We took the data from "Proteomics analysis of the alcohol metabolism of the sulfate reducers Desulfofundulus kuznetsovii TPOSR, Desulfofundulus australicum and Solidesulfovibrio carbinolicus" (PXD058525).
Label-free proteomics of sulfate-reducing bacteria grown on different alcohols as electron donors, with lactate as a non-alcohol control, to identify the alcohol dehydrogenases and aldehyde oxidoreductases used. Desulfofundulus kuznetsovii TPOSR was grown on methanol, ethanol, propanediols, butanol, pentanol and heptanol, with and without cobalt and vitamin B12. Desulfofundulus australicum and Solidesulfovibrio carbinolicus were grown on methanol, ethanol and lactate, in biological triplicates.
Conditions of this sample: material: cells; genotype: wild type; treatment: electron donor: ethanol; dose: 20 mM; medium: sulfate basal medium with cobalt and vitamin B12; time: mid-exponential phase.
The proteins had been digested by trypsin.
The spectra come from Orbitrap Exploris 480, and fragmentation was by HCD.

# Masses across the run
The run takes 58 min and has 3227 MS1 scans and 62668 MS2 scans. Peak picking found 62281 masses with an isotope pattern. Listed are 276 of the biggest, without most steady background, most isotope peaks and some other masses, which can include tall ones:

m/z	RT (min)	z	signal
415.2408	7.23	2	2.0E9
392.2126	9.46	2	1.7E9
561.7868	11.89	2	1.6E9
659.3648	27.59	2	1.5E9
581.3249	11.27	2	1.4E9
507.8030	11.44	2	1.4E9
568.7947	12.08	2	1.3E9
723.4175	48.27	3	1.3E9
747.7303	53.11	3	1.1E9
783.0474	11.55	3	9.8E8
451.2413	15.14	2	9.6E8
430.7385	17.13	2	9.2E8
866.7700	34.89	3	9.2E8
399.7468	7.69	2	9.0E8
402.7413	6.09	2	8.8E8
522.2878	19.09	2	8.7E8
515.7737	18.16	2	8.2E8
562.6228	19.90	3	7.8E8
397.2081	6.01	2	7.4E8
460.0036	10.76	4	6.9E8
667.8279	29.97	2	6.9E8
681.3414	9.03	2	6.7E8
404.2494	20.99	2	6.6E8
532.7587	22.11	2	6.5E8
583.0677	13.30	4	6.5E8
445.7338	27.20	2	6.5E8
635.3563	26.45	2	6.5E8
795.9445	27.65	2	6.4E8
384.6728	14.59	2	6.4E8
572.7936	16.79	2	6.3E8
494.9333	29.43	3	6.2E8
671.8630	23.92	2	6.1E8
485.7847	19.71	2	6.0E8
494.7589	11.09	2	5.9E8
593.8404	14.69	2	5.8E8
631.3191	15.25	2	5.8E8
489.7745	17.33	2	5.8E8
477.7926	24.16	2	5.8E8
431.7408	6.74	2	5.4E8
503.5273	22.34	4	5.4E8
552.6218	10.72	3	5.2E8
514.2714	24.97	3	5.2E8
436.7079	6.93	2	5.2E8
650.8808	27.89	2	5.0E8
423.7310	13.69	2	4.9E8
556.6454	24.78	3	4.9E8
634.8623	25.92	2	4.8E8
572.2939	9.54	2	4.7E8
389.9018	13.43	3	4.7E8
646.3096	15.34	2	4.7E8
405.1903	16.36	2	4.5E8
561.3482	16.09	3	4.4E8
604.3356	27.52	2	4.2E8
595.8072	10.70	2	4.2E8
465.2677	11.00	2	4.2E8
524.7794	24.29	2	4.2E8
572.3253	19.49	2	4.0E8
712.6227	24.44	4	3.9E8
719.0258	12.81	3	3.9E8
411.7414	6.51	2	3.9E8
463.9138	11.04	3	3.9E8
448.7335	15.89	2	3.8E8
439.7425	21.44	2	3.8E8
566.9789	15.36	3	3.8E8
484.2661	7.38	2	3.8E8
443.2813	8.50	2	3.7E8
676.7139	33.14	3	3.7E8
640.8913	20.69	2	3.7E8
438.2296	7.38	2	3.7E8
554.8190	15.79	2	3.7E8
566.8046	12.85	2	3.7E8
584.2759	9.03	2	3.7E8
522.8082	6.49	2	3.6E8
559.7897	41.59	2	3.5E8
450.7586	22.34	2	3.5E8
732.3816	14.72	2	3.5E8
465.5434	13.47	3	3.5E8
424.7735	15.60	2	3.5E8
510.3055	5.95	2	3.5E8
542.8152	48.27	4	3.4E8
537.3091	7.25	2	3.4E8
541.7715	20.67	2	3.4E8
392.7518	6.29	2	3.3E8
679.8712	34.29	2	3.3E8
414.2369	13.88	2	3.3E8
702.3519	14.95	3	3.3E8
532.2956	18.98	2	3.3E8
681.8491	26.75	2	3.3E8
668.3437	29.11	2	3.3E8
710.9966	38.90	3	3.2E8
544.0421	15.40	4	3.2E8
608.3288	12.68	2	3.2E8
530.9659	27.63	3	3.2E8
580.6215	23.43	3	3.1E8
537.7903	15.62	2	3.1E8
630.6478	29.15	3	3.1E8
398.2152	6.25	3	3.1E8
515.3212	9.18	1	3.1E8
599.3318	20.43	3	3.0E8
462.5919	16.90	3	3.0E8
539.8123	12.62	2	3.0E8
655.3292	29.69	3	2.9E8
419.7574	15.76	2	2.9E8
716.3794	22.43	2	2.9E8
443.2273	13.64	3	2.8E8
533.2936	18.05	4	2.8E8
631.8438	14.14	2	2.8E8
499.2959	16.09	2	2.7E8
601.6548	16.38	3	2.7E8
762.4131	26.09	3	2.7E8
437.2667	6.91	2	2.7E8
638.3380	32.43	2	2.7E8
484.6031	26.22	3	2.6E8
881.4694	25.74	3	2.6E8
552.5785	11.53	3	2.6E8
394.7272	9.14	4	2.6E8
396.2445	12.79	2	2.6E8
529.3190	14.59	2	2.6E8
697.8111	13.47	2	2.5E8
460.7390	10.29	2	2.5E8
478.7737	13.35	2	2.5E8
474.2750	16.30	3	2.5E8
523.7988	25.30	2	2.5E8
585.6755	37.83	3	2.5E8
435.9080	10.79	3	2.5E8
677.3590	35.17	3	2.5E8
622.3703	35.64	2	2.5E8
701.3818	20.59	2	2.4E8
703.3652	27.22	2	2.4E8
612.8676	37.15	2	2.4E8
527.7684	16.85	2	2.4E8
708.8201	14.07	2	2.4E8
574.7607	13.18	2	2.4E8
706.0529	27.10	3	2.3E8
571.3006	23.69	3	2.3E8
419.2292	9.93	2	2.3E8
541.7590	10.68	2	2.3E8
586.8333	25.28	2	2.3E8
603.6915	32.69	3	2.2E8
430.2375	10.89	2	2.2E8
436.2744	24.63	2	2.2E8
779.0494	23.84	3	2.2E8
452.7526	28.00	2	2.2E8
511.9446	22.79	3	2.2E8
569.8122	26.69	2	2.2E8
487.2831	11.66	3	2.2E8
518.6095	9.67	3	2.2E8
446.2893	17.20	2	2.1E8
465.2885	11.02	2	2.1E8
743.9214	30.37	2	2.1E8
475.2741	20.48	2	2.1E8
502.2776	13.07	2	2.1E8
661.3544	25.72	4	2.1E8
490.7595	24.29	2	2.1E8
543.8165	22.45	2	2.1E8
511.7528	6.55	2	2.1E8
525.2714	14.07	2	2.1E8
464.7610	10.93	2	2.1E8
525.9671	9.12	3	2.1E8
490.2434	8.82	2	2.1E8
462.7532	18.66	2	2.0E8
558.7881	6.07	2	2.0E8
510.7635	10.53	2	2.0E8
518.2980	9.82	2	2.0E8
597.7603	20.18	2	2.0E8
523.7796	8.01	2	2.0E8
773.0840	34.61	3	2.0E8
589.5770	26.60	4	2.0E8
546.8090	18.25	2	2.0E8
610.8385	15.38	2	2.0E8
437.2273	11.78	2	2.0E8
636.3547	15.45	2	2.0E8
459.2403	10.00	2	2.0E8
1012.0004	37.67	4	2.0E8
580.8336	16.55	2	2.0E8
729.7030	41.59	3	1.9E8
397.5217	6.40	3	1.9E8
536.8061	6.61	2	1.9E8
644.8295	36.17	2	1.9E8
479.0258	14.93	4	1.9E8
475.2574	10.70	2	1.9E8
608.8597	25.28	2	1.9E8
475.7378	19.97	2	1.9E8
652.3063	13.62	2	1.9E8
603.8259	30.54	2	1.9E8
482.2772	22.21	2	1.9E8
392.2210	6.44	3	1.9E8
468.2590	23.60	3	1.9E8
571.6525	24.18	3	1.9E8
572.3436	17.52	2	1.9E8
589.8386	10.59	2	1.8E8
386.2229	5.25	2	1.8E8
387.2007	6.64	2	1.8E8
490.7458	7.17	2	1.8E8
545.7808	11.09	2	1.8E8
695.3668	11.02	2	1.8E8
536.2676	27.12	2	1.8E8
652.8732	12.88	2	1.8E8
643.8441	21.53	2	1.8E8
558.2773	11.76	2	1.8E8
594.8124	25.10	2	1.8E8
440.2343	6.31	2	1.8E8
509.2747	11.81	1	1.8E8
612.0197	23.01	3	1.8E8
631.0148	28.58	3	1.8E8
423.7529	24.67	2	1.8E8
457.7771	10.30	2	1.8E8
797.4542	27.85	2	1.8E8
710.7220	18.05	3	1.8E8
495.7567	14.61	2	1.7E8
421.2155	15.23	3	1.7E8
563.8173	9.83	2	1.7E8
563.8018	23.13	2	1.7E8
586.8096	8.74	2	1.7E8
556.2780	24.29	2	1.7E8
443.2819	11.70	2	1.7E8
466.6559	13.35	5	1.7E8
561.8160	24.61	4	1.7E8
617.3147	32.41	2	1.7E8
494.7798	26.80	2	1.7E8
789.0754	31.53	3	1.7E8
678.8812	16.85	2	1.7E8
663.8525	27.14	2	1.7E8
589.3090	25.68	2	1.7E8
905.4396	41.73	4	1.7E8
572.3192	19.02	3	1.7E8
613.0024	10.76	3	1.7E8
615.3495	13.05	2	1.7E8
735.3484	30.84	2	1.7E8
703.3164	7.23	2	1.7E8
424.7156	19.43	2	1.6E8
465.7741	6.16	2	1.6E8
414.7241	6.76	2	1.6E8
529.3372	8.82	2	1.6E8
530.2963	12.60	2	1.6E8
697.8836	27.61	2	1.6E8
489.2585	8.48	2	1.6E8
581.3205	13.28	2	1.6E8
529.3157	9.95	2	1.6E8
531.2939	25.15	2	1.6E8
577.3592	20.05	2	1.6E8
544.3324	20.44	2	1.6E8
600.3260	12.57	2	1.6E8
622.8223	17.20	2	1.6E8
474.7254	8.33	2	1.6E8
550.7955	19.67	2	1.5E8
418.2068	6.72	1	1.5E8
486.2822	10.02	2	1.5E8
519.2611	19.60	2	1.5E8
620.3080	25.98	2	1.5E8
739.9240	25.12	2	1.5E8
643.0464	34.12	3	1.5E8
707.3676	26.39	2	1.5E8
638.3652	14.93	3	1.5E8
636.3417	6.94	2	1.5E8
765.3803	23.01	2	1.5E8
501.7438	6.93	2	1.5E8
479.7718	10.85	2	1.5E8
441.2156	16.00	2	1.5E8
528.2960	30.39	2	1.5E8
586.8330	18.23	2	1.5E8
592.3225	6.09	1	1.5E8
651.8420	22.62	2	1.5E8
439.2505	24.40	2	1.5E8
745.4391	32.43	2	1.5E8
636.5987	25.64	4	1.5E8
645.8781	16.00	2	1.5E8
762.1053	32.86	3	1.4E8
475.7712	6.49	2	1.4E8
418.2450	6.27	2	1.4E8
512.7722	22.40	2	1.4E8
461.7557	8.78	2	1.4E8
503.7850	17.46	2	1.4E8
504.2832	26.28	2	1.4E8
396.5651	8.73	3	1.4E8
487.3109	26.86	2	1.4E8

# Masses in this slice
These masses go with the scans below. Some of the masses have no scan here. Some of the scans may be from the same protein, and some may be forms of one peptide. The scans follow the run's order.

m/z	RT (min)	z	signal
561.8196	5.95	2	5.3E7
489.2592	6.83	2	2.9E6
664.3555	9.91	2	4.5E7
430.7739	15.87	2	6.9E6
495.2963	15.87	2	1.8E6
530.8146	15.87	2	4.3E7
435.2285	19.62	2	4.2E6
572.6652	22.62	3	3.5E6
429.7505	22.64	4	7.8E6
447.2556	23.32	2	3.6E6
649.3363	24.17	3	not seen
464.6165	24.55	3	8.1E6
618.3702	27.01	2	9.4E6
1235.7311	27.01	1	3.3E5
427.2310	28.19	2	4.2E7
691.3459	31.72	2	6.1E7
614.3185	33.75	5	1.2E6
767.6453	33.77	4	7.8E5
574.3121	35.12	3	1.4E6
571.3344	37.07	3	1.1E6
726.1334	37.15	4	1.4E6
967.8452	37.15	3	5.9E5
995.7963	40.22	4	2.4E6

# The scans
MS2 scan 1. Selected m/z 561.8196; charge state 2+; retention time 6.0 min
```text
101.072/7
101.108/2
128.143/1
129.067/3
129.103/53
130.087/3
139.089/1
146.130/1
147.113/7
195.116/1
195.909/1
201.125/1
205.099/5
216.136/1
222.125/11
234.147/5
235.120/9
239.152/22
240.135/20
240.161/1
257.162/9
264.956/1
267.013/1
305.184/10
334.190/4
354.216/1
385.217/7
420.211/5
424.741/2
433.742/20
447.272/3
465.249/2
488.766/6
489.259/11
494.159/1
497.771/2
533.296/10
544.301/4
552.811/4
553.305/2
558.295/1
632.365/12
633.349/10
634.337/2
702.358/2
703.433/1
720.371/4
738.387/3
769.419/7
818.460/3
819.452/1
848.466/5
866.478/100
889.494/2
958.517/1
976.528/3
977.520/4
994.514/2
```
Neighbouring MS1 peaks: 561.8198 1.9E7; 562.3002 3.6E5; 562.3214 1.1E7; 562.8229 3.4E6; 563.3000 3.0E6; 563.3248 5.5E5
Peaks accounted for:
147.113 → y1
234.147 → y2
305.184 → y3
420.211 → y4
533.296 → y5
632.365 → y6
769.419 → y7
385.217 → y7²⁺
866.478 → y8
433.742 → y8²⁺
497.771 → y9²⁺
257.162 → b2
354.216 → b3
703.433 → b6
818.460 → b7
889.494 → b8
976.528 → b9
488.766 → b9²⁺
129.103 → y1-H2O
130.087 → y1-NH3
216.136 → y2-H2O
848.466 → y8-H2O
424.741 → y8-H2O²⁺
977.520 → y9-NH3
489.259 → y9-NH3²⁺
239.152 → b2-H2O
240.135 → b2-NH3
958.517 → b9-H2O
101.108 → a1
552.811 → prec-H2O²⁺
553.305 → prec-NH3²⁺
235.120 → int(PH)
334.190 → int(PHV)
447.272 → int(PHVI)
465.249 → int(HVID)
101.072 → immonium Q
Best hit: KQPHVIDASK
P(correct): 0.99
Also possible: n/a
Protein: NADH-quinone oxidoreductase subunit F (C3Y92_00835, A0A4P6HFD4, Solidesulfovibrio carbinolicus)

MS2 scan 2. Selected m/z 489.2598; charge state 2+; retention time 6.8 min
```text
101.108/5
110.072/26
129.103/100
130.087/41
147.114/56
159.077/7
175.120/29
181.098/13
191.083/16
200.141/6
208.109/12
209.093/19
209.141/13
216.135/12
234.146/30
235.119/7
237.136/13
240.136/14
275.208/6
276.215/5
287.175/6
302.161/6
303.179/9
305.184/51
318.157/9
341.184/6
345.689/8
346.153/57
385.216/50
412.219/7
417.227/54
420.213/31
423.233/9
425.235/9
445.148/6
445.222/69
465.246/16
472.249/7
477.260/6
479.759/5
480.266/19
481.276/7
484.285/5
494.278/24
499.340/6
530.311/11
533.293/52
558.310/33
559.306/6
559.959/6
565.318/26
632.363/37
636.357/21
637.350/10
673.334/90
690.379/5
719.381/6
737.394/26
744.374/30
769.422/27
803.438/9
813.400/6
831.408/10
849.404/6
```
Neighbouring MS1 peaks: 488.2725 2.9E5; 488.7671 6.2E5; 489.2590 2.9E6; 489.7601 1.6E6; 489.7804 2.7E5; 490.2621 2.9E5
Against scan 1, the neutral mass is about 145.12 Da lighter. The peaks in common include that scan's y1, y2, y3, y4, y5, y6, y7 and y7²⁺. Moved by the same mass: that scan's b3 to 209.093 (b2 here), b6 to 558.310 (b5 here), b7 to 673.334 (b6 here), b8 to 744.374 (b7 here), b9 to 831.408 (b8 here).
Peaks accounted for:
147.114 → y1
234.146 → y2
305.184 → y3
420.213 → y4
533.293 → y5
632.363 → y6
769.422 → y7
385.216 → y7²⁺
209.093 → b2
346.153 → b3
445.222 → b4
558.310 → b5
673.334 → b6
744.374 → b7
831.408 → b8
129.103 → y1-H2O
130.087 → y1-NH3
216.135 → y2-H2O
287.175 → y3-H2O
425.235 → y8-NH3²⁺
191.083 → b2-H2O
813.400 → b8-H2O
181.098 → a2
318.157 → a3
417.227 → a4
530.311 → a5
159.077 → int(AS)
209.141 → int(HV-CO)
235.119 → int(PH)
237.136 → int(HV)
465.246 → int(HVID)
101.108 → immonium K
110.072 → immonium H
Best hit: [-17.0265]-QPHVIDASK
P(correct): 0.99
Also possible: n/a
Protein: NADH-quinone oxidoreductase subunit F (C3Y92_00835, A0A4P6HFD4, Solidesulfovibrio carbinolicus)

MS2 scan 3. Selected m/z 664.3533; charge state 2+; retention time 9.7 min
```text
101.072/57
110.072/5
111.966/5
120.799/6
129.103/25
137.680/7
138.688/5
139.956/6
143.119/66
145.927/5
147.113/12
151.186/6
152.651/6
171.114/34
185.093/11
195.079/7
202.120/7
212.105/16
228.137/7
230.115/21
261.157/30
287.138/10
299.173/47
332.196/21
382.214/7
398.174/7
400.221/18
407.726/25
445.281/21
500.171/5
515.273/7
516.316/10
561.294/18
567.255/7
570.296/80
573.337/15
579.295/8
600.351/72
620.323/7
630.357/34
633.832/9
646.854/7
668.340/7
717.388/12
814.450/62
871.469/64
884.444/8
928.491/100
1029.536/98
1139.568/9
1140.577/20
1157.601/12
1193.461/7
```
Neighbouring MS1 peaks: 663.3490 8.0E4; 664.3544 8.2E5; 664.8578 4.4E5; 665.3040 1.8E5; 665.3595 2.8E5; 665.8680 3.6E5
Peaks accounted for:
147.113 → y1
261.157 → y2
332.196 → y3
445.281 → y4
516.316 → y5
573.337 → y6
630.357 → y7
717.388 → y8
814.450 → y9
407.726 → y9²⁺
871.469 → y10
928.491 → y11
1029.536 → y12
515.273 → y12²⁺
1157.601 → y13
579.295 → y13²⁺
171.114 → b2
299.173 → b3
400.221 → b4
129.103 → y1-H2O
1140.577 → y13-NH3
570.296 → y13-H2O²⁺
620.323 → y14-NH3²⁺
382.214 → b4-H2O
143.119 → a2
185.093 → int(PS)
202.120 → int(QT-CO)
212.105 → int(GGP)
228.137 → int(VQ)
230.115 → int(QT)
287.138 → int(QTG)
101.072 → immonium Q
Best hit: AVQTGGPSGGALANK
P(correct): 0.99
Also possible: n/a
Protein: NADH-quinone oxidoreductase subunit F (C3Y92_00835, A0A4P6HFD4, Solidesulfovibrio carbinolicus)

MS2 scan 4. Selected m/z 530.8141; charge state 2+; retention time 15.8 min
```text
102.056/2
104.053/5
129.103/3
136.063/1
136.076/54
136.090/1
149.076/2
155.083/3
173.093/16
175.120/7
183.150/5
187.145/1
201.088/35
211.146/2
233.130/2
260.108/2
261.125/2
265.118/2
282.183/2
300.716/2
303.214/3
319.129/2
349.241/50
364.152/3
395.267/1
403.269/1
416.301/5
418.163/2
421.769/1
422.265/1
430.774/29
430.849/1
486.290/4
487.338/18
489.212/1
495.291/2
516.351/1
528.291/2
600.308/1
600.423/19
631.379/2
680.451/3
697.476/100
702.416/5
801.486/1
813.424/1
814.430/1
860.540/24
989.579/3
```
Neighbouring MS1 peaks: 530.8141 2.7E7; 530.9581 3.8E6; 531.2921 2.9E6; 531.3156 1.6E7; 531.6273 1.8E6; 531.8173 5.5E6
Peaks accounted for:
175.120 → y1
303.214 → y2
416.301 → y3
487.338 → y4
600.423 → y5
300.716 → y5²⁺
697.476 → y6
349.241 → y6²⁺
860.540 → y7
430.774 → y7²⁺
989.579 → y8
495.291 → y8²⁺
201.088 → b2
364.152 → b3
680.451 → y6-NH3
422.265 → y7-NH3²⁺
486.290 → y8-H2O²⁺
173.093 → a2
183.150 → int(PL-CO)
211.146 → int(PL)
233.130 → int(YP-CO)
261.125 → int(YP)
282.183 → int(PLA)
395.267 → int(PLAI)
102.056 → immonium E
136.076 → immonium Y
Best hit: AEYPLAIKR
P(correct): 0.99
Also possible: n/a
Protein: NADH-quinone oxidoreductase subunit F (C3Y92_00835, A0A4P6HFD4, Solidesulfovibrio carbinolicus)
Looks chimeric with: MQQTISTVADIKQK (3+, m/z 530.96): b2 260.108, y3 403.269, b4 489.212, y4 516.351, y5 631.379, y6 702.416, y7 801.486

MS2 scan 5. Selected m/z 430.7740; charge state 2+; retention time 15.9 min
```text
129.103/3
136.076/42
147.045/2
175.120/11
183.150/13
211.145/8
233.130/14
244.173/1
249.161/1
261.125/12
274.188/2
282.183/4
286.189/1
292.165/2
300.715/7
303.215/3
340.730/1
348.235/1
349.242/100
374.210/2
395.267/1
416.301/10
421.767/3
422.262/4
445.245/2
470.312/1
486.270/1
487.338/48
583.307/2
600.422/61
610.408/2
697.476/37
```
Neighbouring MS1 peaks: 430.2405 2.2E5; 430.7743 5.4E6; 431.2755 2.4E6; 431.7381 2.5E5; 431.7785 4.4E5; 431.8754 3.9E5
Compared with scan 4, the neutral mass is about 200.08 Da lighter. The two peak together, so the shorter may have broken off the longer in the ion source. The peaks in common include scan 4's y1, y2, y3, y4, y5, y5²⁺, y6 and y6²⁺.
Peaks accounted for:
175.120 → y1
303.215 → y2
416.301 → y3
487.338 → y4
244.173 → y4²⁺
600.422 → y5
300.715 → y5²⁺
697.476 → y6
349.242 → y6²⁺
261.125 → b2
374.210 → b3
445.245 → b4
286.189 → y2-NH3
470.312 → y4-NH3
340.730 → y6-NH3²⁺
233.130 → a2
421.767 → prec-H2O²⁺
422.262 → prec-NH3²⁺
183.150 → int(PL-CO)
211.145 → int(PL)
282.183 → int(PLA)
395.267 → int(PLAI)
136.076 → immonium Y
Best hit: YPLAIKR
P(correct): 0.99
Also possible: n/a
Protein: NADH-quinone oxidoreductase subunit F (C3Y92_00835, A0A4P6HFD4, Solidesulfovibrio carbinolicus)

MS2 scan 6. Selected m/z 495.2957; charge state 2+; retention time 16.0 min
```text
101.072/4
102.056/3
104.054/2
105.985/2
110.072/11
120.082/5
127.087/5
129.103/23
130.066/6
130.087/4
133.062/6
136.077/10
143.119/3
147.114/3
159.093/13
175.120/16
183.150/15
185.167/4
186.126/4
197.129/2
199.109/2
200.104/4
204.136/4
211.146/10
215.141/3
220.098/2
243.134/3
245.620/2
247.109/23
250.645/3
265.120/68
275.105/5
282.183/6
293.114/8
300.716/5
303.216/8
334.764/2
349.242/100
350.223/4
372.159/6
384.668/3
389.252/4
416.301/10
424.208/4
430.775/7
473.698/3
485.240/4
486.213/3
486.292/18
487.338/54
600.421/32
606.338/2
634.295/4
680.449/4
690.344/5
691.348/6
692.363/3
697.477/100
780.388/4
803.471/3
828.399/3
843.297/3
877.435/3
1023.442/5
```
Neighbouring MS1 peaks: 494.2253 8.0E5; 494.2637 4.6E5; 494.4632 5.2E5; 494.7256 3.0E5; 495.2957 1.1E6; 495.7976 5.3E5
Compared with scan 4, this peptide measures about 71.04 Da lighter. The two peak together, so the shorter may have broken off the longer in the ion source. Recurring here: scan 4's y2, y3, y4, y5, y5²⁺, y6, y6²⁺ and y7²⁺. Moved by the same mass: scan 4's b3 to 293.114 (b2 here).
Peaks accounted for:
175.120 → y1
303.216 → y2
416.301 → y3
487.338 → y4
600.421 → y5
300.716 → y5²⁺
697.477 → y6
349.242 → y6²⁺
430.775 → y7²⁺
293.114 → b2
680.449 → y6-NH3
275.105 → b2-H2O
372.159 → b3-H2O
485.240 → b4-H2O
102.056 → a1
265.120 → a2
486.292 → prec-H2O²⁺
183.150 → int(PL-CO)
211.146 → int(PL)
282.183 → int(PLA)
136.077 → immonium Y
Best hit: EYPLAIKR
P(correct): 0.99
Also possible: n/a
Protein: NADH-quinone oxidoreductase subunit F (C3Y92_00835, A0A4P6HFD4, Solidesulfovibrio carbinolicus)

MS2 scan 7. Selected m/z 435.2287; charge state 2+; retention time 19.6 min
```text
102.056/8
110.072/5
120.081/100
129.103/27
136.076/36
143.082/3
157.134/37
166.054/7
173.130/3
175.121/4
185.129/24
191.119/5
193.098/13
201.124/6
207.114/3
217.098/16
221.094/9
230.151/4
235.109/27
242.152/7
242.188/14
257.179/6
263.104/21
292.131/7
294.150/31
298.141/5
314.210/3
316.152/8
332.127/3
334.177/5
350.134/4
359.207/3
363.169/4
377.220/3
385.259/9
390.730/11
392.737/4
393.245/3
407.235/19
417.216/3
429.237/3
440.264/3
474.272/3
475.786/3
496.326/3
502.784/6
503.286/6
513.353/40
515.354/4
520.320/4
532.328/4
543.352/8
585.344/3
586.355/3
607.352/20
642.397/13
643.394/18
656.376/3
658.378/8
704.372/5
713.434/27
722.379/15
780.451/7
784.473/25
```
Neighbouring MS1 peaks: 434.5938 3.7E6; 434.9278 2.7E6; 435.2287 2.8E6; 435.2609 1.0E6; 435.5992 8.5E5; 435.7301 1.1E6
Peaks accounted for:
166.054 → y1
294.150 → y2
407.235 → y3
520.320 → y4
607.352 → y5
722.379 → y6
263.104 → b2
350.134 → b3
102.056 → y1-CH4SO
230.151 → y2-CH4SO
543.352 → y5-CH4SO
658.378 → y6-CH4SO
704.372 → y6-H2O
332.127 → b3-H2O
235.109 → a2
298.141 → int(DSI-H2O)
314.210 → int(SII)
316.152 → int(DSI)
429.237 → int(DSII)
120.081 → immonium F
Best hit: FDSIIKM[+15.9949]
P(correct): 0.99
Also possible: n/a
Protein: NADH-quinone oxidoreductase subunit F (C3Y92_00835, A0A4P6HFD4, Solidesulfovibrio carbinolicus)
Looks chimeric with: LALGYAAEPIRK (3+, m/z 434.59): b2 185.129, y4 513.353, y5 642.397, y6 713.434, y7 784.473

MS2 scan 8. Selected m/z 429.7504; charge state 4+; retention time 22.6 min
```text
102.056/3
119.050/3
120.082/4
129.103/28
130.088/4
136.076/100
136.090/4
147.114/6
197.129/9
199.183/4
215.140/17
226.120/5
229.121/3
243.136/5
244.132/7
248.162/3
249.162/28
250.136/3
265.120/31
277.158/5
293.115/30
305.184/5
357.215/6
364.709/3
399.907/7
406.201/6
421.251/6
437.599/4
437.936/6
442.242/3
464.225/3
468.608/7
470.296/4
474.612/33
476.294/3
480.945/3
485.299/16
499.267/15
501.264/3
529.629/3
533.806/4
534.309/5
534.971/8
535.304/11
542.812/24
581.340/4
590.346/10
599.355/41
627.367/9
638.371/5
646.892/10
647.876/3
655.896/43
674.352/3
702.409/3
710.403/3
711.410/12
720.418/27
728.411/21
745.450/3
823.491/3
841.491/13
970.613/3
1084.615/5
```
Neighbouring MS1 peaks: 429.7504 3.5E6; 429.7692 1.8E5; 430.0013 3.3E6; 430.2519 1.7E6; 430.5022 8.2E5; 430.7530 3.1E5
Peaks accounted for:
147.114 → y1
248.162 → y2
305.184 → y3
442.242 → y4
499.267 → y5
250.136 → y5²⁺
627.367 → y6
728.411 → y7
364.709 → y7²⁺
841.491 → y8
421.251 → y8²⁺
485.299 → y9²⁺
1084.615 → y10
542.812 → y10²⁺
599.355 → y11²⁺
399.907 → y11³⁺
655.896 → y12²⁺
437.599 → y12³⁺
720.418 → y13²⁺
534.971 → y14³⁺
277.158 → b2
406.201 → b3
129.103 → y1-H2O
130.088 → y1-NH3
710.403 → y7-H2O
823.491 → y8-H2O
476.294 → y9-H2O²⁺
533.806 → y10-H2O²⁺
590.346 → y11-H2O²⁺
646.892 → y12-H2O²⁺
711.410 → y13-H2O²⁺
249.162 → a2
197.129 → int(IT-H2O)
215.140 → int(IT)
229.121 → int(LD)
243.136 → int(EI)
244.132 → int(DK)
265.120 → int(YE-CO)
293.115 → int(YE)
357.215 → int(LDK)
102.056 → immonium E
136.076 → immonium Y
437.936 → y12³⁺ isotope
534.309 → y10-H2O²⁺ isotope
535.304 → y14³⁺ isotope
Best hit: LYEILDKITKGHGTK
P(correct): 0.99
Also possible: n/a
Protein: NADH-quinone oxidoreductase subunit F (C3Y92_00835, A0A4P6HFD4, Solidesulfovibrio carbinolicus)

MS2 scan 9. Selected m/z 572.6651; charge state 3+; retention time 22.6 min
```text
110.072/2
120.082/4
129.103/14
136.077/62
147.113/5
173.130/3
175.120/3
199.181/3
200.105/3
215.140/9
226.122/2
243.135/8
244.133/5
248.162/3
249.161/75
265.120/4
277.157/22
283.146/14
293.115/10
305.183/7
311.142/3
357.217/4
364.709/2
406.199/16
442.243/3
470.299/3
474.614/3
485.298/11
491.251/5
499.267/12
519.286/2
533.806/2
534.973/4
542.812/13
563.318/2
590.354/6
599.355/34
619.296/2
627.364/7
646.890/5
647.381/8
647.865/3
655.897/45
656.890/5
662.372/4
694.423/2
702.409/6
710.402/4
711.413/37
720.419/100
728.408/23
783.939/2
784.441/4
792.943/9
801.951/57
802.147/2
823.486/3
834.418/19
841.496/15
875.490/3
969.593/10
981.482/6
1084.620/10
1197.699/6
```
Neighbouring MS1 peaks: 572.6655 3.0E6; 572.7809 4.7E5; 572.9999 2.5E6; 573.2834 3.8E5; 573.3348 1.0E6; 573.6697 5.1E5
The same neutral mass as scan 8, at another charge and at about the same time. Recurring here: scan 8's y8, y9²⁺, y10, y10²⁺, y11²⁺, y12²⁺, y13²⁺ and y14³⁺.
Peaks accounted for:
147.113 → y1
248.162 → y2
305.183 → y3
442.243 → y4
499.267 → y5
627.364 → y6
728.408 → y7
364.709 → y7²⁺
841.496 → y8
969.593 → y9
485.298 → y9²⁺
1084.620 → y10
542.812 → y10²⁺
1197.699 → y11
599.355 → y11²⁺
655.897 → y12²⁺
720.419 → y13²⁺
801.951 → y14²⁺
534.973 → y14³⁺
277.157 → b2
406.199 → b3
519.286 → b4
875.490 → b7
129.103 → y1-H2O
710.402 → y7-H2O
823.486 → y8-H2O
533.806 → y10-H2O²⁺
590.354 → y11-H2O²⁺
646.890 → y12-H2O²⁺
647.381 → y12-NH3²⁺
711.413 → y13-H2O²⁺
792.943 → y14-H2O²⁺
249.161 → a2
215.140 → int(IT)
243.135 → int(EI)
244.133 → int(DK)
265.120 → int(YE-CO)
293.115 → int(YE)
357.217 → int(LDK)
470.299 → int(ILDK)
110.072 → immonium H
136.077 → immonium Y
Best hit: LYEILDKITKGHGTK
P(correct): 0.99
Also possible: n/a
Protein: NADH-quinone oxidoreductase subunit F (C3Y92_00835, A0A4P6HFD4, Solidesulfovibrio carbinolicus)

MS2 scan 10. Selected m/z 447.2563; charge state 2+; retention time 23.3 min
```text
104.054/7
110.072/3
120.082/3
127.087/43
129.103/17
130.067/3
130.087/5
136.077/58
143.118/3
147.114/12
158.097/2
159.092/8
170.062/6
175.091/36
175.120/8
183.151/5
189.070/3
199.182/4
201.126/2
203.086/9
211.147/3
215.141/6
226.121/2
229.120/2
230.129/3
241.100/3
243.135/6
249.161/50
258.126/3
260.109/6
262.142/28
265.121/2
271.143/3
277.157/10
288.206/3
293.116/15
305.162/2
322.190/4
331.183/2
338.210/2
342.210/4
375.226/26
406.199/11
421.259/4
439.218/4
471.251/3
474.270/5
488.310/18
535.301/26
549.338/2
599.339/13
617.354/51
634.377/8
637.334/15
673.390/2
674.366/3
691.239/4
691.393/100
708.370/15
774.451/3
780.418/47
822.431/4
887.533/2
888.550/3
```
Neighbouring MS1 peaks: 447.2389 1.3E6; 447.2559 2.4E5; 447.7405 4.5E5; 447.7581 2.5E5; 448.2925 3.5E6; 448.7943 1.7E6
Compared with scan 8, this peptide measures about 822.47 Da lighter. Recurring here: scan 8's b2, b3 and y1. Shifted by that mass: that scan's y10 to 262.142 (y2 here).
Peaks accounted for:
147.114 → y1
262.142 → y2
375.226 → y3
488.310 → y4
617.354 → y5
780.418 → y6
277.157 → b2
406.199 → b3
129.103 → y1-H2O
130.087 → y1-NH3
599.339 → y5-H2O
249.161 → a2
201.126 → int(LD-CO)
215.141 → int(EI-CO)
229.120 → int(LD)
243.135 → int(EI)
265.121 → int(YE-CO)
293.116 → int(YE)
471.251 → int(EILD)
136.077 → immonium Y
Best hit: LYEILDK
P(correct): 0.99
Also possible: n/a
Protein: NADH-quinone oxidoreductase subunit F (C3Y92_00835, A0A4P6HFD4, Solidesulfovibrio carbinolicus)
Looks chimeric with: AMGVNVFR (2+, m/z 447.24): y1 175.120, b2 203.086, b3 260.109, y2 322.190, y3 421.259, y4 535.301, y6 691.393, y7 822.431

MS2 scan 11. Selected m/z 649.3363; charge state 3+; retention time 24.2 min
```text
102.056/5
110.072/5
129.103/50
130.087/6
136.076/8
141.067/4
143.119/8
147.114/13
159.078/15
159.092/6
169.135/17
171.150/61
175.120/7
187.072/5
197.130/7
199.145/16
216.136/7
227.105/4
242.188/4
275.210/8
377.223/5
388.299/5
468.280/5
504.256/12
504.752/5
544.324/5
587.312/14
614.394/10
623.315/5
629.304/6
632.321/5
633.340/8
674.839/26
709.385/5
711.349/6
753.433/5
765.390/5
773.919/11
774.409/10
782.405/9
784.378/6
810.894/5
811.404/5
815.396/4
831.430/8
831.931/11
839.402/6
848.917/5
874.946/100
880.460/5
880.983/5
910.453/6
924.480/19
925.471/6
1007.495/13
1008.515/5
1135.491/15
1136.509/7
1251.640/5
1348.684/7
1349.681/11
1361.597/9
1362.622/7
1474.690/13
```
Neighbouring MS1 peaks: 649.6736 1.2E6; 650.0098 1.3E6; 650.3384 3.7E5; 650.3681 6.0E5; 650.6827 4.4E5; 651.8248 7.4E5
Peaks accounted for:
147.114 → y1
711.349 → y6
839.402 → y7
910.453 → y8
1007.495 → y9
504.256 → y9²⁺
1251.640 → y11
1348.684 → y12
674.839 → y12²⁺
782.405 → y14²⁺
831.931 → y15²⁺
880.460 → y16²⁺
587.312 → y16³⁺
187.072 → b2
129.103 → y1-H2O
130.087 → y1-NH3
774.409 → b8-H2O
159.078 → a2
102.056 → immonium E
136.076 → immonium Y
159.092 → immonium W
1349.681 → y12 isotope
Best hit: GEPVSKPPFPAQSGYWAK
P(correct): 0.99
Also possible: n/a
Protein: NADH-quinone oxidoreductase subunit F (C3Y92_00835, A0A4P6HFD4, Solidesulfovibrio carbinolicus)

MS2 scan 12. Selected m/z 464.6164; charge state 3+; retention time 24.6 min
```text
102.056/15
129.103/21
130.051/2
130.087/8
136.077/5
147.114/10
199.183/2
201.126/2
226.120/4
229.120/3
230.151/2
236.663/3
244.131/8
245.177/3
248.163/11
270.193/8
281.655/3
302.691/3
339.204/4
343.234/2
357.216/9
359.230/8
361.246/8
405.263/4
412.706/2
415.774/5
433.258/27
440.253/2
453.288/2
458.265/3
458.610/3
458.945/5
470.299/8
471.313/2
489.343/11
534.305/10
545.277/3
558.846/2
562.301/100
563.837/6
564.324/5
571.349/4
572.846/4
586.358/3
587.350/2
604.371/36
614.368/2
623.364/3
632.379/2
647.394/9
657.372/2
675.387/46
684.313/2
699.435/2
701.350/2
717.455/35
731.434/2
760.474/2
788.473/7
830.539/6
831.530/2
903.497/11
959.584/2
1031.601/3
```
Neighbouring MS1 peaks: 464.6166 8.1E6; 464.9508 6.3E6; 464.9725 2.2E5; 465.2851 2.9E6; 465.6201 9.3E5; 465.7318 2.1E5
Peaks accounted for:
147.114 → y1
248.163 → y2
361.246 → y3
489.343 → y4
245.177 → y4²⁺
604.371 → y5
302.691 → y5²⁺
717.455 → y6
359.230 → y6²⁺
830.539 → y7
415.774 → y7²⁺
959.584 → y8
270.193 → b2
433.258 → b3
562.301 → b4
281.655 → b4²⁺
675.387 → b5
788.473 → b6
903.497 → b7
1031.601 → b8
572.846 → b9²⁺
623.364 → b10²⁺
129.103 → y1-H2O
130.087 → y1-NH3
230.151 → y2-H2O
343.234 → y3-H2O
236.663 → y4-NH3²⁺
586.358 → y5-H2O
587.350 → y5-NH3
545.277 → b4-NH3
657.372 → b5-H2O
563.837 → b9-H2O²⁺
564.324 → b9-NH3²⁺
614.368 → b10-H2O²⁺
405.263 → a3
534.305 → a4
647.394 → a5
760.474 → a6
458.610 → prec-H2O³⁺
458.945 → prec-NH3³⁺
201.126 → int(LD-CO)
229.120 → int(LD)
244.131 → int(DK)
357.216 → int(LDK)
458.265 → int(DKIT)
470.299 → int(ILDK)
102.056 → immonium E
136.077 → immonium Y
Best hit: RLYEILDKITK
P(correct): 0.99
Also possible: n/a
Protein: NADH-quinone oxidoreductase subunit F (C3Y92_00835, A0A4P6HFD4, Solidesulfovibrio carbinolicus)

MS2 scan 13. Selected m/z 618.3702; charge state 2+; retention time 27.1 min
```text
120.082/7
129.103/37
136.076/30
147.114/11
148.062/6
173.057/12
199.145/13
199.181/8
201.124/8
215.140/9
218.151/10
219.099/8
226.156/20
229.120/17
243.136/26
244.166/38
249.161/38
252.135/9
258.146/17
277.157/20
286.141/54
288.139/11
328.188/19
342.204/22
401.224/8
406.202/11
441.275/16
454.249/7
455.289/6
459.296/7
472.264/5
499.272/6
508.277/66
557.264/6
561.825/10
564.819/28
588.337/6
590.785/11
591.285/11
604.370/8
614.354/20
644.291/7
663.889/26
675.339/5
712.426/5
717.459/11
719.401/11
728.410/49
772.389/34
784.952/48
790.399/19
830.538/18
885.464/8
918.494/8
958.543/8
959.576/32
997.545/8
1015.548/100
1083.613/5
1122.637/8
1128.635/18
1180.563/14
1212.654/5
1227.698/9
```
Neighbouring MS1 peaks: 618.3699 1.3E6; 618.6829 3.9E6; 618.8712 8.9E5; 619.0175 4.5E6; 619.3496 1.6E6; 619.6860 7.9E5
Relative to scan 12, this peptide measures about 156.10 Da lighter. The peaks in common include scan 12's y1, y5, y6, y7 and y8. Moved by the same mass: that scan's b3 to 277.157 (b2 here), b4 to 406.202 (b3 here).
Peaks accounted for:
147.114 → y1
604.370 → y5
717.459 → y6
830.538 → y7
959.576 → y8
1122.637 → y9
561.825 → y9²⁺
277.157 → b2
406.202 → b3
129.103 → y1-H2O
614.354 → b5-H2O
249.161 → a2
136.076 → immonium Y
Best hit: LYEILDKITK
P(correct): 0.99
Also possible: n/a
Protein: NADH-quinone oxidoreductase subunit F (C3Y92_00835, A0A4P6HFD4, Solidesulfovibrio carbinolicus)
Looks chimeric with: DGLLEVVLPKSDESKPK (3+, m/z 618.68): b2 173.057, y2 244.166, b3 286.141, y4 459.296, y5 588.337, y7 790.399, y8 918.494, y9 1015.548, y10 1128.635, y11 1227.698

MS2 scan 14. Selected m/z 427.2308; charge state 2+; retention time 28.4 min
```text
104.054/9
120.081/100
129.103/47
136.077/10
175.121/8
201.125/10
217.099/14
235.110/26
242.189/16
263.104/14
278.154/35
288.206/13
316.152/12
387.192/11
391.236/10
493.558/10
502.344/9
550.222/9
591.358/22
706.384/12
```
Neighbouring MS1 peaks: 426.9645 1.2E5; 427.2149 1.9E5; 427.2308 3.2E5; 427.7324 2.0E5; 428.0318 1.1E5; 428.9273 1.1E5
Relative to scan 7, this peptide measures about 16.00 Da lighter. Shared peaks include scan 7's b2. Moved by the same mass: scan 7's y2 to 278.154, y3 to 391.236, y5 to 591.358, y6 to 706.384.
Peaks accounted for:
278.154 → y2
391.236 → y3
591.358 → y5
706.384 → y6
263.104 → b2
235.110 → a2
201.125 → int(SI)
242.189 → int(IK)
316.152 → int(DSI)
104.054 → immonium M
120.081 → immonium F
Best hit: FDSIIKM
P(correct): 0.95
Also possible: n/a
Protein: NADH-quinone oxidoreductase subunit F (C3Y92_00835, A0A4P6HFD4, Solidesulfovibrio carbinolicus)

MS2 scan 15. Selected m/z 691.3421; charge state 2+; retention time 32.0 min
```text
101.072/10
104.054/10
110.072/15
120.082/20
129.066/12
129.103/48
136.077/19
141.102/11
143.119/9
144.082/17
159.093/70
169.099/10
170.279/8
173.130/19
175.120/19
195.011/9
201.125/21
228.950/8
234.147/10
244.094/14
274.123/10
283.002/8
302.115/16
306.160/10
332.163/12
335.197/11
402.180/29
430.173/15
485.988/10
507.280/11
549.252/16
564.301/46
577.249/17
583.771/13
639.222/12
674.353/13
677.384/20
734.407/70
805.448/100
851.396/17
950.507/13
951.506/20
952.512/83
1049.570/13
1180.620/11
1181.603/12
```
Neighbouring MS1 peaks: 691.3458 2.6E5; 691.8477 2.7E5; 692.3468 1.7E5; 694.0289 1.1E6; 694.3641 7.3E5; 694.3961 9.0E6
Peaks accounted for:
234.147 → y2
335.197 → y3
507.280 → y5
564.301 → y6
677.384 → y7
734.407 → y8
805.448 → y9
952.512 → y10
129.066 → b2
244.094 → b3
430.173 → b4
577.249 → b5
129.103 → y1-H2O
101.072 → a2
402.180 → a4
549.252 → a5
274.123 → int(DW-CO)
302.115 → int(DW)
120.082 → immonium F
159.093 → immonium W
Best hit: GADWFAGIGTATSK
P(correct): 0.99
Also possible: n/a
Protein: NADH-quinone oxidoreductase subunit F (C3Y92_00835, A0A4P6HFD4, Solidesulfovibrio carbinolicus)

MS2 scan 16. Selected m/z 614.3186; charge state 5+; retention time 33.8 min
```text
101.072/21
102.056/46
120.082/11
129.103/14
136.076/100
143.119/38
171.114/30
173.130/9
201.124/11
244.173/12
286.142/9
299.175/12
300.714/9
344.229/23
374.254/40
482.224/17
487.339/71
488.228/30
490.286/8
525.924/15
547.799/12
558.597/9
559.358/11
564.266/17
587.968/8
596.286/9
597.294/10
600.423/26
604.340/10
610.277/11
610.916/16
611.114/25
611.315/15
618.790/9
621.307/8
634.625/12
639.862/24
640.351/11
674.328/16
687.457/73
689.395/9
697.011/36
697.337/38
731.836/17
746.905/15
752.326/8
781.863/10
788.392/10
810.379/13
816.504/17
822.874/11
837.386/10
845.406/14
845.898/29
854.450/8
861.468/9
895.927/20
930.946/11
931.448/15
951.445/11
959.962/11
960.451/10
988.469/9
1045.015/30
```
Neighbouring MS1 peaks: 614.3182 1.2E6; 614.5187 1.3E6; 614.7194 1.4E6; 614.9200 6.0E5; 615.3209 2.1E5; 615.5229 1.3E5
Peaks accounted for:
374.254 → y3
487.339 → y4
244.173 → y4²⁺
600.423 → y5
300.714 → y5²⁺
687.457 → y6
344.229 → y6²⁺
816.504 → y7
490.286 → y8²⁺
547.799 → y9²⁺
604.340 → y10²⁺
639.862 → y11²⁺
689.395 → y12²⁺
746.905 → y13²⁺
171.114 → b2
299.175 → b3
611.315 → b7
731.836 → b16²⁺
788.392 → b17²⁺
845.898 → b18²⁺
930.946 → b20²⁺
1045.015 → b22²⁺
129.103 → y1-H2O
837.386 → b18-NH3²⁺
143.119 → a2
610.916 → prec-NH3⁵⁺
173.130 → int(SL-CO)
201.124 → int(SL)
286.142 → int(DVA)
101.072 → immonium Q
102.056 → immonium E
136.076 → immonium Y
611.114 → prec-NH3⁵⁺ isotope
931.448 → b20²⁺ isotope
Best hit: AVQTGGPSGGALANKDLDVAIDYESLIARK with a potassium ion in place of a proton (+37.956 Da) (unlocalised)
P(correct): 0.90
Also possible: n/a
Protein: NADH-quinone oxidoreductase subunit F (C3Y92_00835, A0A4P6HFD4, Solidesulfovibrio carbinolicus)

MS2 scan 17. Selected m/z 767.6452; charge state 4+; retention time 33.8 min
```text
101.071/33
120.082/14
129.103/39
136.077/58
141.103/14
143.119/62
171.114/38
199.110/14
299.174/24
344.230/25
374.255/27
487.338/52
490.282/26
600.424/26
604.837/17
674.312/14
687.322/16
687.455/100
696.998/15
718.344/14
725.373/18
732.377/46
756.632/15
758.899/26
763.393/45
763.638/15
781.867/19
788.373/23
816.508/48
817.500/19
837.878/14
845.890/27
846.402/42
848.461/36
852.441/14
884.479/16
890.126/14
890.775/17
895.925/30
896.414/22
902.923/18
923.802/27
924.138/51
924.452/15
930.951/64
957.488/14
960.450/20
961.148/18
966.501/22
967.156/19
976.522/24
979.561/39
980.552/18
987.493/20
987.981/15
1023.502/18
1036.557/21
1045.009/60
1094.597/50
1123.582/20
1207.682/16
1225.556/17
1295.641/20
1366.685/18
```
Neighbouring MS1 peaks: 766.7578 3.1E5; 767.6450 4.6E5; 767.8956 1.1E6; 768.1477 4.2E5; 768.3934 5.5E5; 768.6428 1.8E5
Peaks accounted for:
374.255 → y3
487.338 → y4
600.424 → y5
687.455 → y6
344.230 → y6²⁺
816.508 → y7
979.561 → y8
490.282 → y8²⁺
1094.597 → y9
1207.682 → y10
890.126 → y26³⁺
923.802 → y27³⁺
966.501 → y28³⁺
171.114 → b2
299.174 → b3
788.373 → b17²⁺
845.890 → b18²⁺
930.951 → b20²⁺
987.493 → b21²⁺
1045.009 → b22²⁺
129.103 → y1-H2O
1225.556 → b25-H2O²⁺
143.119 → a2
763.393 → prec-NH3⁴⁺
101.071 → immonium Q
136.077 → immonium Y
763.638 → prec-NH3⁴⁺ isotope
924.138 → y27³⁺ isotope
Best hit: AVQTGGPSGGALANKDLDVAIDYESLIARK + a calcium ion in place of two protons (+37.947 Da) (site open)
P(correct): 0.40
Also possible: something unlisted (0.60)
Protein: NADH-quinone oxidoreductase subunit F (C3Y92_00835, A0A4P6HFD4, Solidesulfovibrio carbinolicus), if the peptide is right

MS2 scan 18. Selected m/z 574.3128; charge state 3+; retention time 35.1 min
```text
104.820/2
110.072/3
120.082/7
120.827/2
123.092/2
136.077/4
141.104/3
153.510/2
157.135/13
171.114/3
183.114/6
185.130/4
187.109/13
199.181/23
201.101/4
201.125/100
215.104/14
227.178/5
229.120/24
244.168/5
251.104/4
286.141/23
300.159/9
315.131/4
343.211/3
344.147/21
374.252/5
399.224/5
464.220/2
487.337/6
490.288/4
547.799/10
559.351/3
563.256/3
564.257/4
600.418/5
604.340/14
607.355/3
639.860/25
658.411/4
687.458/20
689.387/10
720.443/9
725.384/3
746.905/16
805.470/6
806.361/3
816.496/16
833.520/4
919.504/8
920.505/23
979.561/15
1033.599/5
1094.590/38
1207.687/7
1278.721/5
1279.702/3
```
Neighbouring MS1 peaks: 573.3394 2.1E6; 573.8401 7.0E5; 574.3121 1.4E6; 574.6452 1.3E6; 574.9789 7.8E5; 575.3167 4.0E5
Relative to scan 16, this peptide measures about 1346.64 Da lighter. The peaks in common include that scan's y6, y7, y8²⁺, y9²⁺, y10²⁺, y11²⁺, y12²⁺ and y13²⁺.
Peaks accounted for:
374.252 → y3
487.337 → y4
600.418 → y5
687.458 → y6
816.496 → y7
979.561 → y8
490.288 → y8²⁺
1094.590 → y9
547.799 → y9²⁺
1207.687 → y10
604.340 → y10²⁺
1278.721 → y11
639.860 → y11²⁺
689.387 → y12²⁺
746.905 → y13²⁺
229.120 → b2
344.147 → b3
201.125 → a2
157.135 → int(AI-CO)
171.114 → int(VA)
185.130 → int(AI)
187.109 → int(DV-CO)
199.181 → int(LI-CO)
215.104 → int(DV)
227.178 → int(LI)
286.141 → int(DVA)
300.159 → int(AID)
399.224 → int(LDVA)
136.077 → immonium Y
Best hit: DLDVAIDYESLIARK
P(correct): 0.99
Also possible: n/a
Protein: NADH-quinone oxidoreductase subunit F (C3Y92_00835, A0A4P6HFD4, Solidesulfovibrio carbinolicus)

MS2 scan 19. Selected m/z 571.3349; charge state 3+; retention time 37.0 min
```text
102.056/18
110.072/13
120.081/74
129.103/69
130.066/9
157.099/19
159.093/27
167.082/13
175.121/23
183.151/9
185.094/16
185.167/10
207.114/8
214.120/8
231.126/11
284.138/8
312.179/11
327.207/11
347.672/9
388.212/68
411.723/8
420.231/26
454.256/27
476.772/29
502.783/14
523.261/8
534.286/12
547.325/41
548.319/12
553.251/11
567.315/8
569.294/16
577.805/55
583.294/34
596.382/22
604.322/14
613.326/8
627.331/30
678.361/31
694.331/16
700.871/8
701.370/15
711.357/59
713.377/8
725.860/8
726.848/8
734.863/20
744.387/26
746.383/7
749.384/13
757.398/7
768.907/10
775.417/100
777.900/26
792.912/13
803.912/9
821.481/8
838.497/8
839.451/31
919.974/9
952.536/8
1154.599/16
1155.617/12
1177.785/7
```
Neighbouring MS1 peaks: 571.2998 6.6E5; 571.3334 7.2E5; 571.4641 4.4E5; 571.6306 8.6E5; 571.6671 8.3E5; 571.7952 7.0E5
Peaks accounted for:
175.121 → y1
547.325 → y5
678.361 → y6
775.417 → y7
388.212 → y7²⁺
327.207 → b3
596.382 → b6
838.497 → b8
757.398 → y7-H2O
821.481 → b8-NH3
185.167 → a2
102.056 → immonium E
Best hit: IVNVGLIEVPMGTTLR
P(correct): 0.90
Also possible: n/a
Protein: NADH-quinone oxidoreductase subunit F (C3Y92_00835, A0A4P6HFD4, Solidesulfovibrio carbinolicus)

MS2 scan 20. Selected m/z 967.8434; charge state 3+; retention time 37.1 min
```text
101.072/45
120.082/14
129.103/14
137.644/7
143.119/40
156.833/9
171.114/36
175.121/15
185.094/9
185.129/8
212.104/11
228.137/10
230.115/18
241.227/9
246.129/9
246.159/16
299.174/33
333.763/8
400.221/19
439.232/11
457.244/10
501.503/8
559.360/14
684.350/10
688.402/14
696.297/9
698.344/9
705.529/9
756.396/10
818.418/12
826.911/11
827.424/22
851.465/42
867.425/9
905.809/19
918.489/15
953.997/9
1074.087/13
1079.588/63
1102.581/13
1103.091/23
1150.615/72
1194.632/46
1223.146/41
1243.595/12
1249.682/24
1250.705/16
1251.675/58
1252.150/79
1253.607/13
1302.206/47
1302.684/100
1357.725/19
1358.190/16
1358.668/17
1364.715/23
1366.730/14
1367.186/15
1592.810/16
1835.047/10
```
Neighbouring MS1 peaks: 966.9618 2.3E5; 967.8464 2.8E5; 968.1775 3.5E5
Against scan 3, this peptide measures about 1573.82 Da heavier. Recurring here: that scan's b2, b3 and b4. Moved by the same mass, divided by the ion's charge: that scan's y9²⁺ to 1194.632 (y23²⁺ here).
Peaks accounted for:
175.121 → y1
246.159 → y2
559.360 → y5
688.402 → y6
851.465 → y7
1079.588 → y9
1150.615 → y10
1249.682 → y11
1364.715 → y12
1592.810 → y14
1074.087 → y20²⁺
1102.581 → y21²⁺
1194.632 → y23²⁺
1223.146 → y24²⁺
1251.675 → y25²⁺
171.114 → b2
299.174 → b3
400.221 → b4
457.244 → b5
698.344 → b8
826.911 → b18²⁺
439.232 → b5-H2O
818.418 → b18-NH3²⁺
143.119 → a2
185.094 → int(PS)
185.129 → int(AL)
212.104 → int(GGP)
228.137 → int(VQ)
230.115 → int(QT)
101.072 → immonium Q
1103.091 → y21²⁺ isotope
Best hit: AVQTGGPSGGALANKDLDVAIDYESLIAR
P(correct): 0.99
Also possible: n/a
Protein: NADH-quinone oxidoreductase subunit F (C3Y92_00835, A0A4P6HFD4, Solidesulfovibrio carbinolicus)

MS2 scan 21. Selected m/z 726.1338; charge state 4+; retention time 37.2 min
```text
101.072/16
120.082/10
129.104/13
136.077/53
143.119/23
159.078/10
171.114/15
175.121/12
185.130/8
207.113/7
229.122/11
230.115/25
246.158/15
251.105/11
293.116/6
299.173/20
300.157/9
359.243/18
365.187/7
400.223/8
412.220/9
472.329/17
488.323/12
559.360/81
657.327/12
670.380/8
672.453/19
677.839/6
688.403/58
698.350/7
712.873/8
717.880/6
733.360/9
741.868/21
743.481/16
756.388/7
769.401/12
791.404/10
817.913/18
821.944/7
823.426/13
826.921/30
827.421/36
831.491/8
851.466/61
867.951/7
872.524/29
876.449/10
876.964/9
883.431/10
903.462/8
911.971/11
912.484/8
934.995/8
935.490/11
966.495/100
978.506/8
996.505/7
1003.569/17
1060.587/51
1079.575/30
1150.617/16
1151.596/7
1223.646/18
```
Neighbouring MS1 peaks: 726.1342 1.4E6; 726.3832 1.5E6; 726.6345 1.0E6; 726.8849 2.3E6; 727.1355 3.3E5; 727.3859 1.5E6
The same neutral mass as scan 20, in a different charge state and at about the same time. Shared peaks include that scan's b18²⁺, y1, y2, y5, y6, y7, y9 and y10.
Peaks accounted for:
175.121 → y1
246.158 → y2
359.243 → y3
472.329 → y4
559.360 → y5
688.403 → y6
851.466 → y7
966.495 → y8
1079.575 → y9
1150.617 → y10
171.114 → b2
299.173 → b3
400.223 → b4
698.350 → b8
883.431 → b11
996.505 → b12
712.873 → b16²⁺
769.401 → b17²⁺
826.921 → b18²⁺
876.449 → b19²⁺
911.971 → b20²⁺
978.506 → b12-H2O
817.913 → b18-H2O²⁺
867.951 → b19-NH3²⁺
903.462 → b20-NH3²⁺
143.119 → a2
185.130 → int(AL)
229.122 → int(DL)
293.116 → int(YE)
300.157 → int(AID)
101.072 → immonium Q
136.077 → immonium Y
827.421 → b18²⁺ isotope
Best hit: AVQTGGPSGGALANKDLDVAIDYESLIAR
P(correct): 0.99
Also possible: n/a
Protein: NADH-quinone oxidoreductase subunit F (C3Y92_00835, A0A4P6HFD4, Solidesulfovibrio carbinolicus)
Looks chimeric with: TGAYGMEALALSLR (2+, m/z 726.88): b2 159.078, b3 230.115, y4 488.323, y7 743.481, y8 872.524, y9 1003.569, y10 1060.587, y11 1223.646

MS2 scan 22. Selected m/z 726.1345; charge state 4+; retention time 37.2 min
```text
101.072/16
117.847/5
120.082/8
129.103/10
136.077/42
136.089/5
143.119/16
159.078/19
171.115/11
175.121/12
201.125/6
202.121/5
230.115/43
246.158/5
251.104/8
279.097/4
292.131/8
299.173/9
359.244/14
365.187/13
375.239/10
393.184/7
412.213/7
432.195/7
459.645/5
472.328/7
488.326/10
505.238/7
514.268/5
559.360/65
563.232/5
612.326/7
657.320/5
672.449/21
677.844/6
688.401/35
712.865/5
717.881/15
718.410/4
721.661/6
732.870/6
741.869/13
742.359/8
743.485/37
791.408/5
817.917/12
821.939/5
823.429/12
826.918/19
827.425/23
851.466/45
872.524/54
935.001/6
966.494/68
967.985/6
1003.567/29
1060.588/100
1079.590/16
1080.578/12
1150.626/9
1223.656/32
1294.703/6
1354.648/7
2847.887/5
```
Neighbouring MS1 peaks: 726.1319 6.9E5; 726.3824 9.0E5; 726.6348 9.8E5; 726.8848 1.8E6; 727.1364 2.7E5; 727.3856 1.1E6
The same neutral mass as scan 20, at another charge and at about the same time. Recurring here: scan 20's b18²⁺, y1, y2, y5, y6, y7, y9 and y10.
Peaks accounted for:
175.121 → y1
246.158 → y2
359.244 → y3
472.328 → y4
559.360 → y5
688.401 → y6
851.466 → y7
966.494 → y8
1079.590 → y9
1150.626 → y10
612.326 → y16³⁺
171.115 → b2
299.173 → b3
514.268 → b6
712.865 → b16²⁺
826.918 → b18²⁺
817.917 → b18-H2O²⁺
143.119 → a2
101.072 → immonium Q
136.077 → immonium Y
827.425 → b18²⁺ isotope
Best hit: AVQTGGPSGGALANKDLDVAIDYESLIAR
P(correct): 0.99
Also possible: n/a
Protein: NADH-quinone oxidoreductase subunit F (C3Y92_00835, A0A4P6HFD4, Solidesulfovibrio carbinolicus)
Looks chimeric with: TGAYGMEALALSLR (2+, m/z 726.88): b2 159.078, b3 230.115, y3 375.239, y4 488.326, y6 672.449, y7 743.485, y8 872.524, y9 1003.567, y10 1060.588, y11 1223.656

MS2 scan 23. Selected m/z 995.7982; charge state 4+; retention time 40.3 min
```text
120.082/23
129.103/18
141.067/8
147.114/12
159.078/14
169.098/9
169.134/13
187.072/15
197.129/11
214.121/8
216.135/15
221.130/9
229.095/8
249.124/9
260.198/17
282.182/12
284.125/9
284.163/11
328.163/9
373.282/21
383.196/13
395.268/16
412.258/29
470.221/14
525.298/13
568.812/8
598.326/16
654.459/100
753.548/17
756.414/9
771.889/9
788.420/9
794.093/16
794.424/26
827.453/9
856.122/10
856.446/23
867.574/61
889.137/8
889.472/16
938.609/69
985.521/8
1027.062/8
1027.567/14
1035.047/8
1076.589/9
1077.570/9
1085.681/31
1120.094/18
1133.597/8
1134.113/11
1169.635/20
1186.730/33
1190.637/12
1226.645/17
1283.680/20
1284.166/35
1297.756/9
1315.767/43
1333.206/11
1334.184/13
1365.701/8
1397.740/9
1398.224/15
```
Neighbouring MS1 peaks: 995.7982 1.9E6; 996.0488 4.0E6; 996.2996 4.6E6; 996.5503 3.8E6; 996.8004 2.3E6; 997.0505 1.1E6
Peaks accounted for:
147.114 → y1
260.198 → y2
373.282 → y3
654.459 → y6
867.574 → y8
938.609 → y9
1085.681 → y10
1186.730 → y11
1315.767 → y12
187.072 → b2
284.125 → b3
383.196 → b4
470.221 → b5
598.326 → b6
771.889 → b15²⁺
1120.094 → b21²⁺
1169.635 → b22²⁺
1226.645 → b23²⁺
1283.680 → b24²⁺
856.122 → b24³⁺
1333.206 → b25²⁺
889.137 → b25³⁺
1397.740 → b26²⁺
129.103 → y1-H2O
1297.756 → y12-H2O
159.078 → a2
169.098 → int(PA)
169.134 → int(PV-CO)
197.129 → int(PV)
214.121 → int(VN)
216.135 → int(SK)
221.130 → int(TF-CO)
229.095 → int(NN)
249.124 → int(TF)
282.182 → int(PAI)
284.163 → int(PVS)
328.163 → int(VNN)
395.268 → int(PAII)
412.258 → int(PVSK)
120.082 → immonium F
889.472 → b25³⁺ isotope
Best hit: GEPVSKPPFPAQSGYWAKPTIVNNVETFANVPAIIIK
P(correct): 0.99
Also possible: n/a
Protein: NADH-quinone oxidoreductase subunit F (C3Y92_00835, A0A4P6HFD4, Solidesulfovibrio carbinolicus)

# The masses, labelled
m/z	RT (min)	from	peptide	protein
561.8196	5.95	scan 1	KQPHVIDASK	NADH-quinone oxidoreductase subunit F (A0A4P6HFD4)
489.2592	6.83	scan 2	[-17.0265]-QPHVIDASK	NADH-quinone oxidoreductase subunit F (A0A4P6HFD4)
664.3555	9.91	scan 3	AVQTGGPSGGALANK	NADH-quinone oxidoreductase subunit F (A0A4P6HFD4)
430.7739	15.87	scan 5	YPLAIKR	NADH-quinone oxidoreductase subunit F (A0A4P6HFD4)
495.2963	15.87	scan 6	EYPLAIKR	NADH-quinone oxidoreductase subunit F (A0A4P6HFD4)
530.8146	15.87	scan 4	AEYPLAIKR	NADH-quinone oxidoreductase subunit F (A0A4P6HFD4)
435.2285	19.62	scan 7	FDSIIKM[+15.9949]	NADH-quinone oxidoreductase subunit F (A0A4P6HFD4)
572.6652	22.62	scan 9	LYEILDKITKGHGTK	NADH-quinone oxidoreductase subunit F (A0A4P6HFD4)
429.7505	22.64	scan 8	LYEILDKITKGHGTK	NADH-quinone oxidoreductase subunit F (A0A4P6HFD4)
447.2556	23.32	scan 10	LYEILDK	NADH-quinone oxidoreductase subunit F (A0A4P6HFD4)
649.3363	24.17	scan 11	GEPVSKPPFPAQSGYWAK	NADH-quinone oxidoreductase subunit F (A0A4P6HFD4)
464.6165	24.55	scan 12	RLYEILDKITK	NADH-quinone oxidoreductase subunit F (A0A4P6HFD4)
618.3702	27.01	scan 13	LYEILDKITK	NADH-quinone oxidoreductase subunit F (A0A4P6HFD4)
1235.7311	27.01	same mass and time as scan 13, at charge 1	LYEILDKITK	NADH-quinone oxidoreductase subunit F (A0A4P6HFD4)
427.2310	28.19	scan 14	FDSIIKM	NADH-quinone oxidoreductase subunit F (A0A4P6HFD4)
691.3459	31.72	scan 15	GADWFAGIGTATSK	NADH-quinone oxidoreductase subunit F (A0A4P6HFD4)
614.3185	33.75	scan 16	AVQTGGPSGGALANKDLDVAIDYESLIARK and a potassium ion in place of a proton (+37.956 Da), position not fixed by the fragments	NADH-quinone oxidoreductase subunit F (A0A4P6HFD4)
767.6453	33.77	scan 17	AVQTGGPSGGALANKDLDVAIDYESLIARK and a calcium ion in place of two protons (+37.947 Da), position not fixed by the fragments (only a guess)	NADH-quinone oxidoreductase subunit F (A0A4P6HFD4), if the peptide is right
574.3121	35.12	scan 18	DLDVAIDYESLIARK	NADH-quinone oxidoreductase subunit F (A0A4P6HFD4)
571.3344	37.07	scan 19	IVNVGLIEVPMGTTLR	NADH-quinone oxidoreductase subunit F (A0A4P6HFD4)
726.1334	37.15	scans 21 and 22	AVQTGGPSGGALANKDLDVAIDYESLIAR	NADH-quinone oxidoreductase subunit F (A0A4P6HFD4)
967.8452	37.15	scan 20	AVQTGGPSGGALANKDLDVAIDYESLIAR	NADH-quinone oxidoreductase subunit F (A0A4P6HFD4)
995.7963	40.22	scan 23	GEPVSKPPFPAQSGYWAKPTIVNNVETFANVPAIIIK	NADH-quinone oxidoreductase subunit F (A0A4P6HFD4)

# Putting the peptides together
- Scans 1, 2, 3, 4, 5, 6, 7, 8, 9, 10, 11, 12, 13, 14, 15, 16, 18, 19, 20, 21, 22 and 23: 18 peptides of NADH-quinone oxidoreductase subunit F (C3Y92_00835, A0A4P6HFD4, Solidesulfovibrio carbinolicus). These scans cover residues 131-139, 192-242, 253-268, 286-315, 360-375, 462-471 and 484-490 of its 490 residues. Scan 17 may belong here too.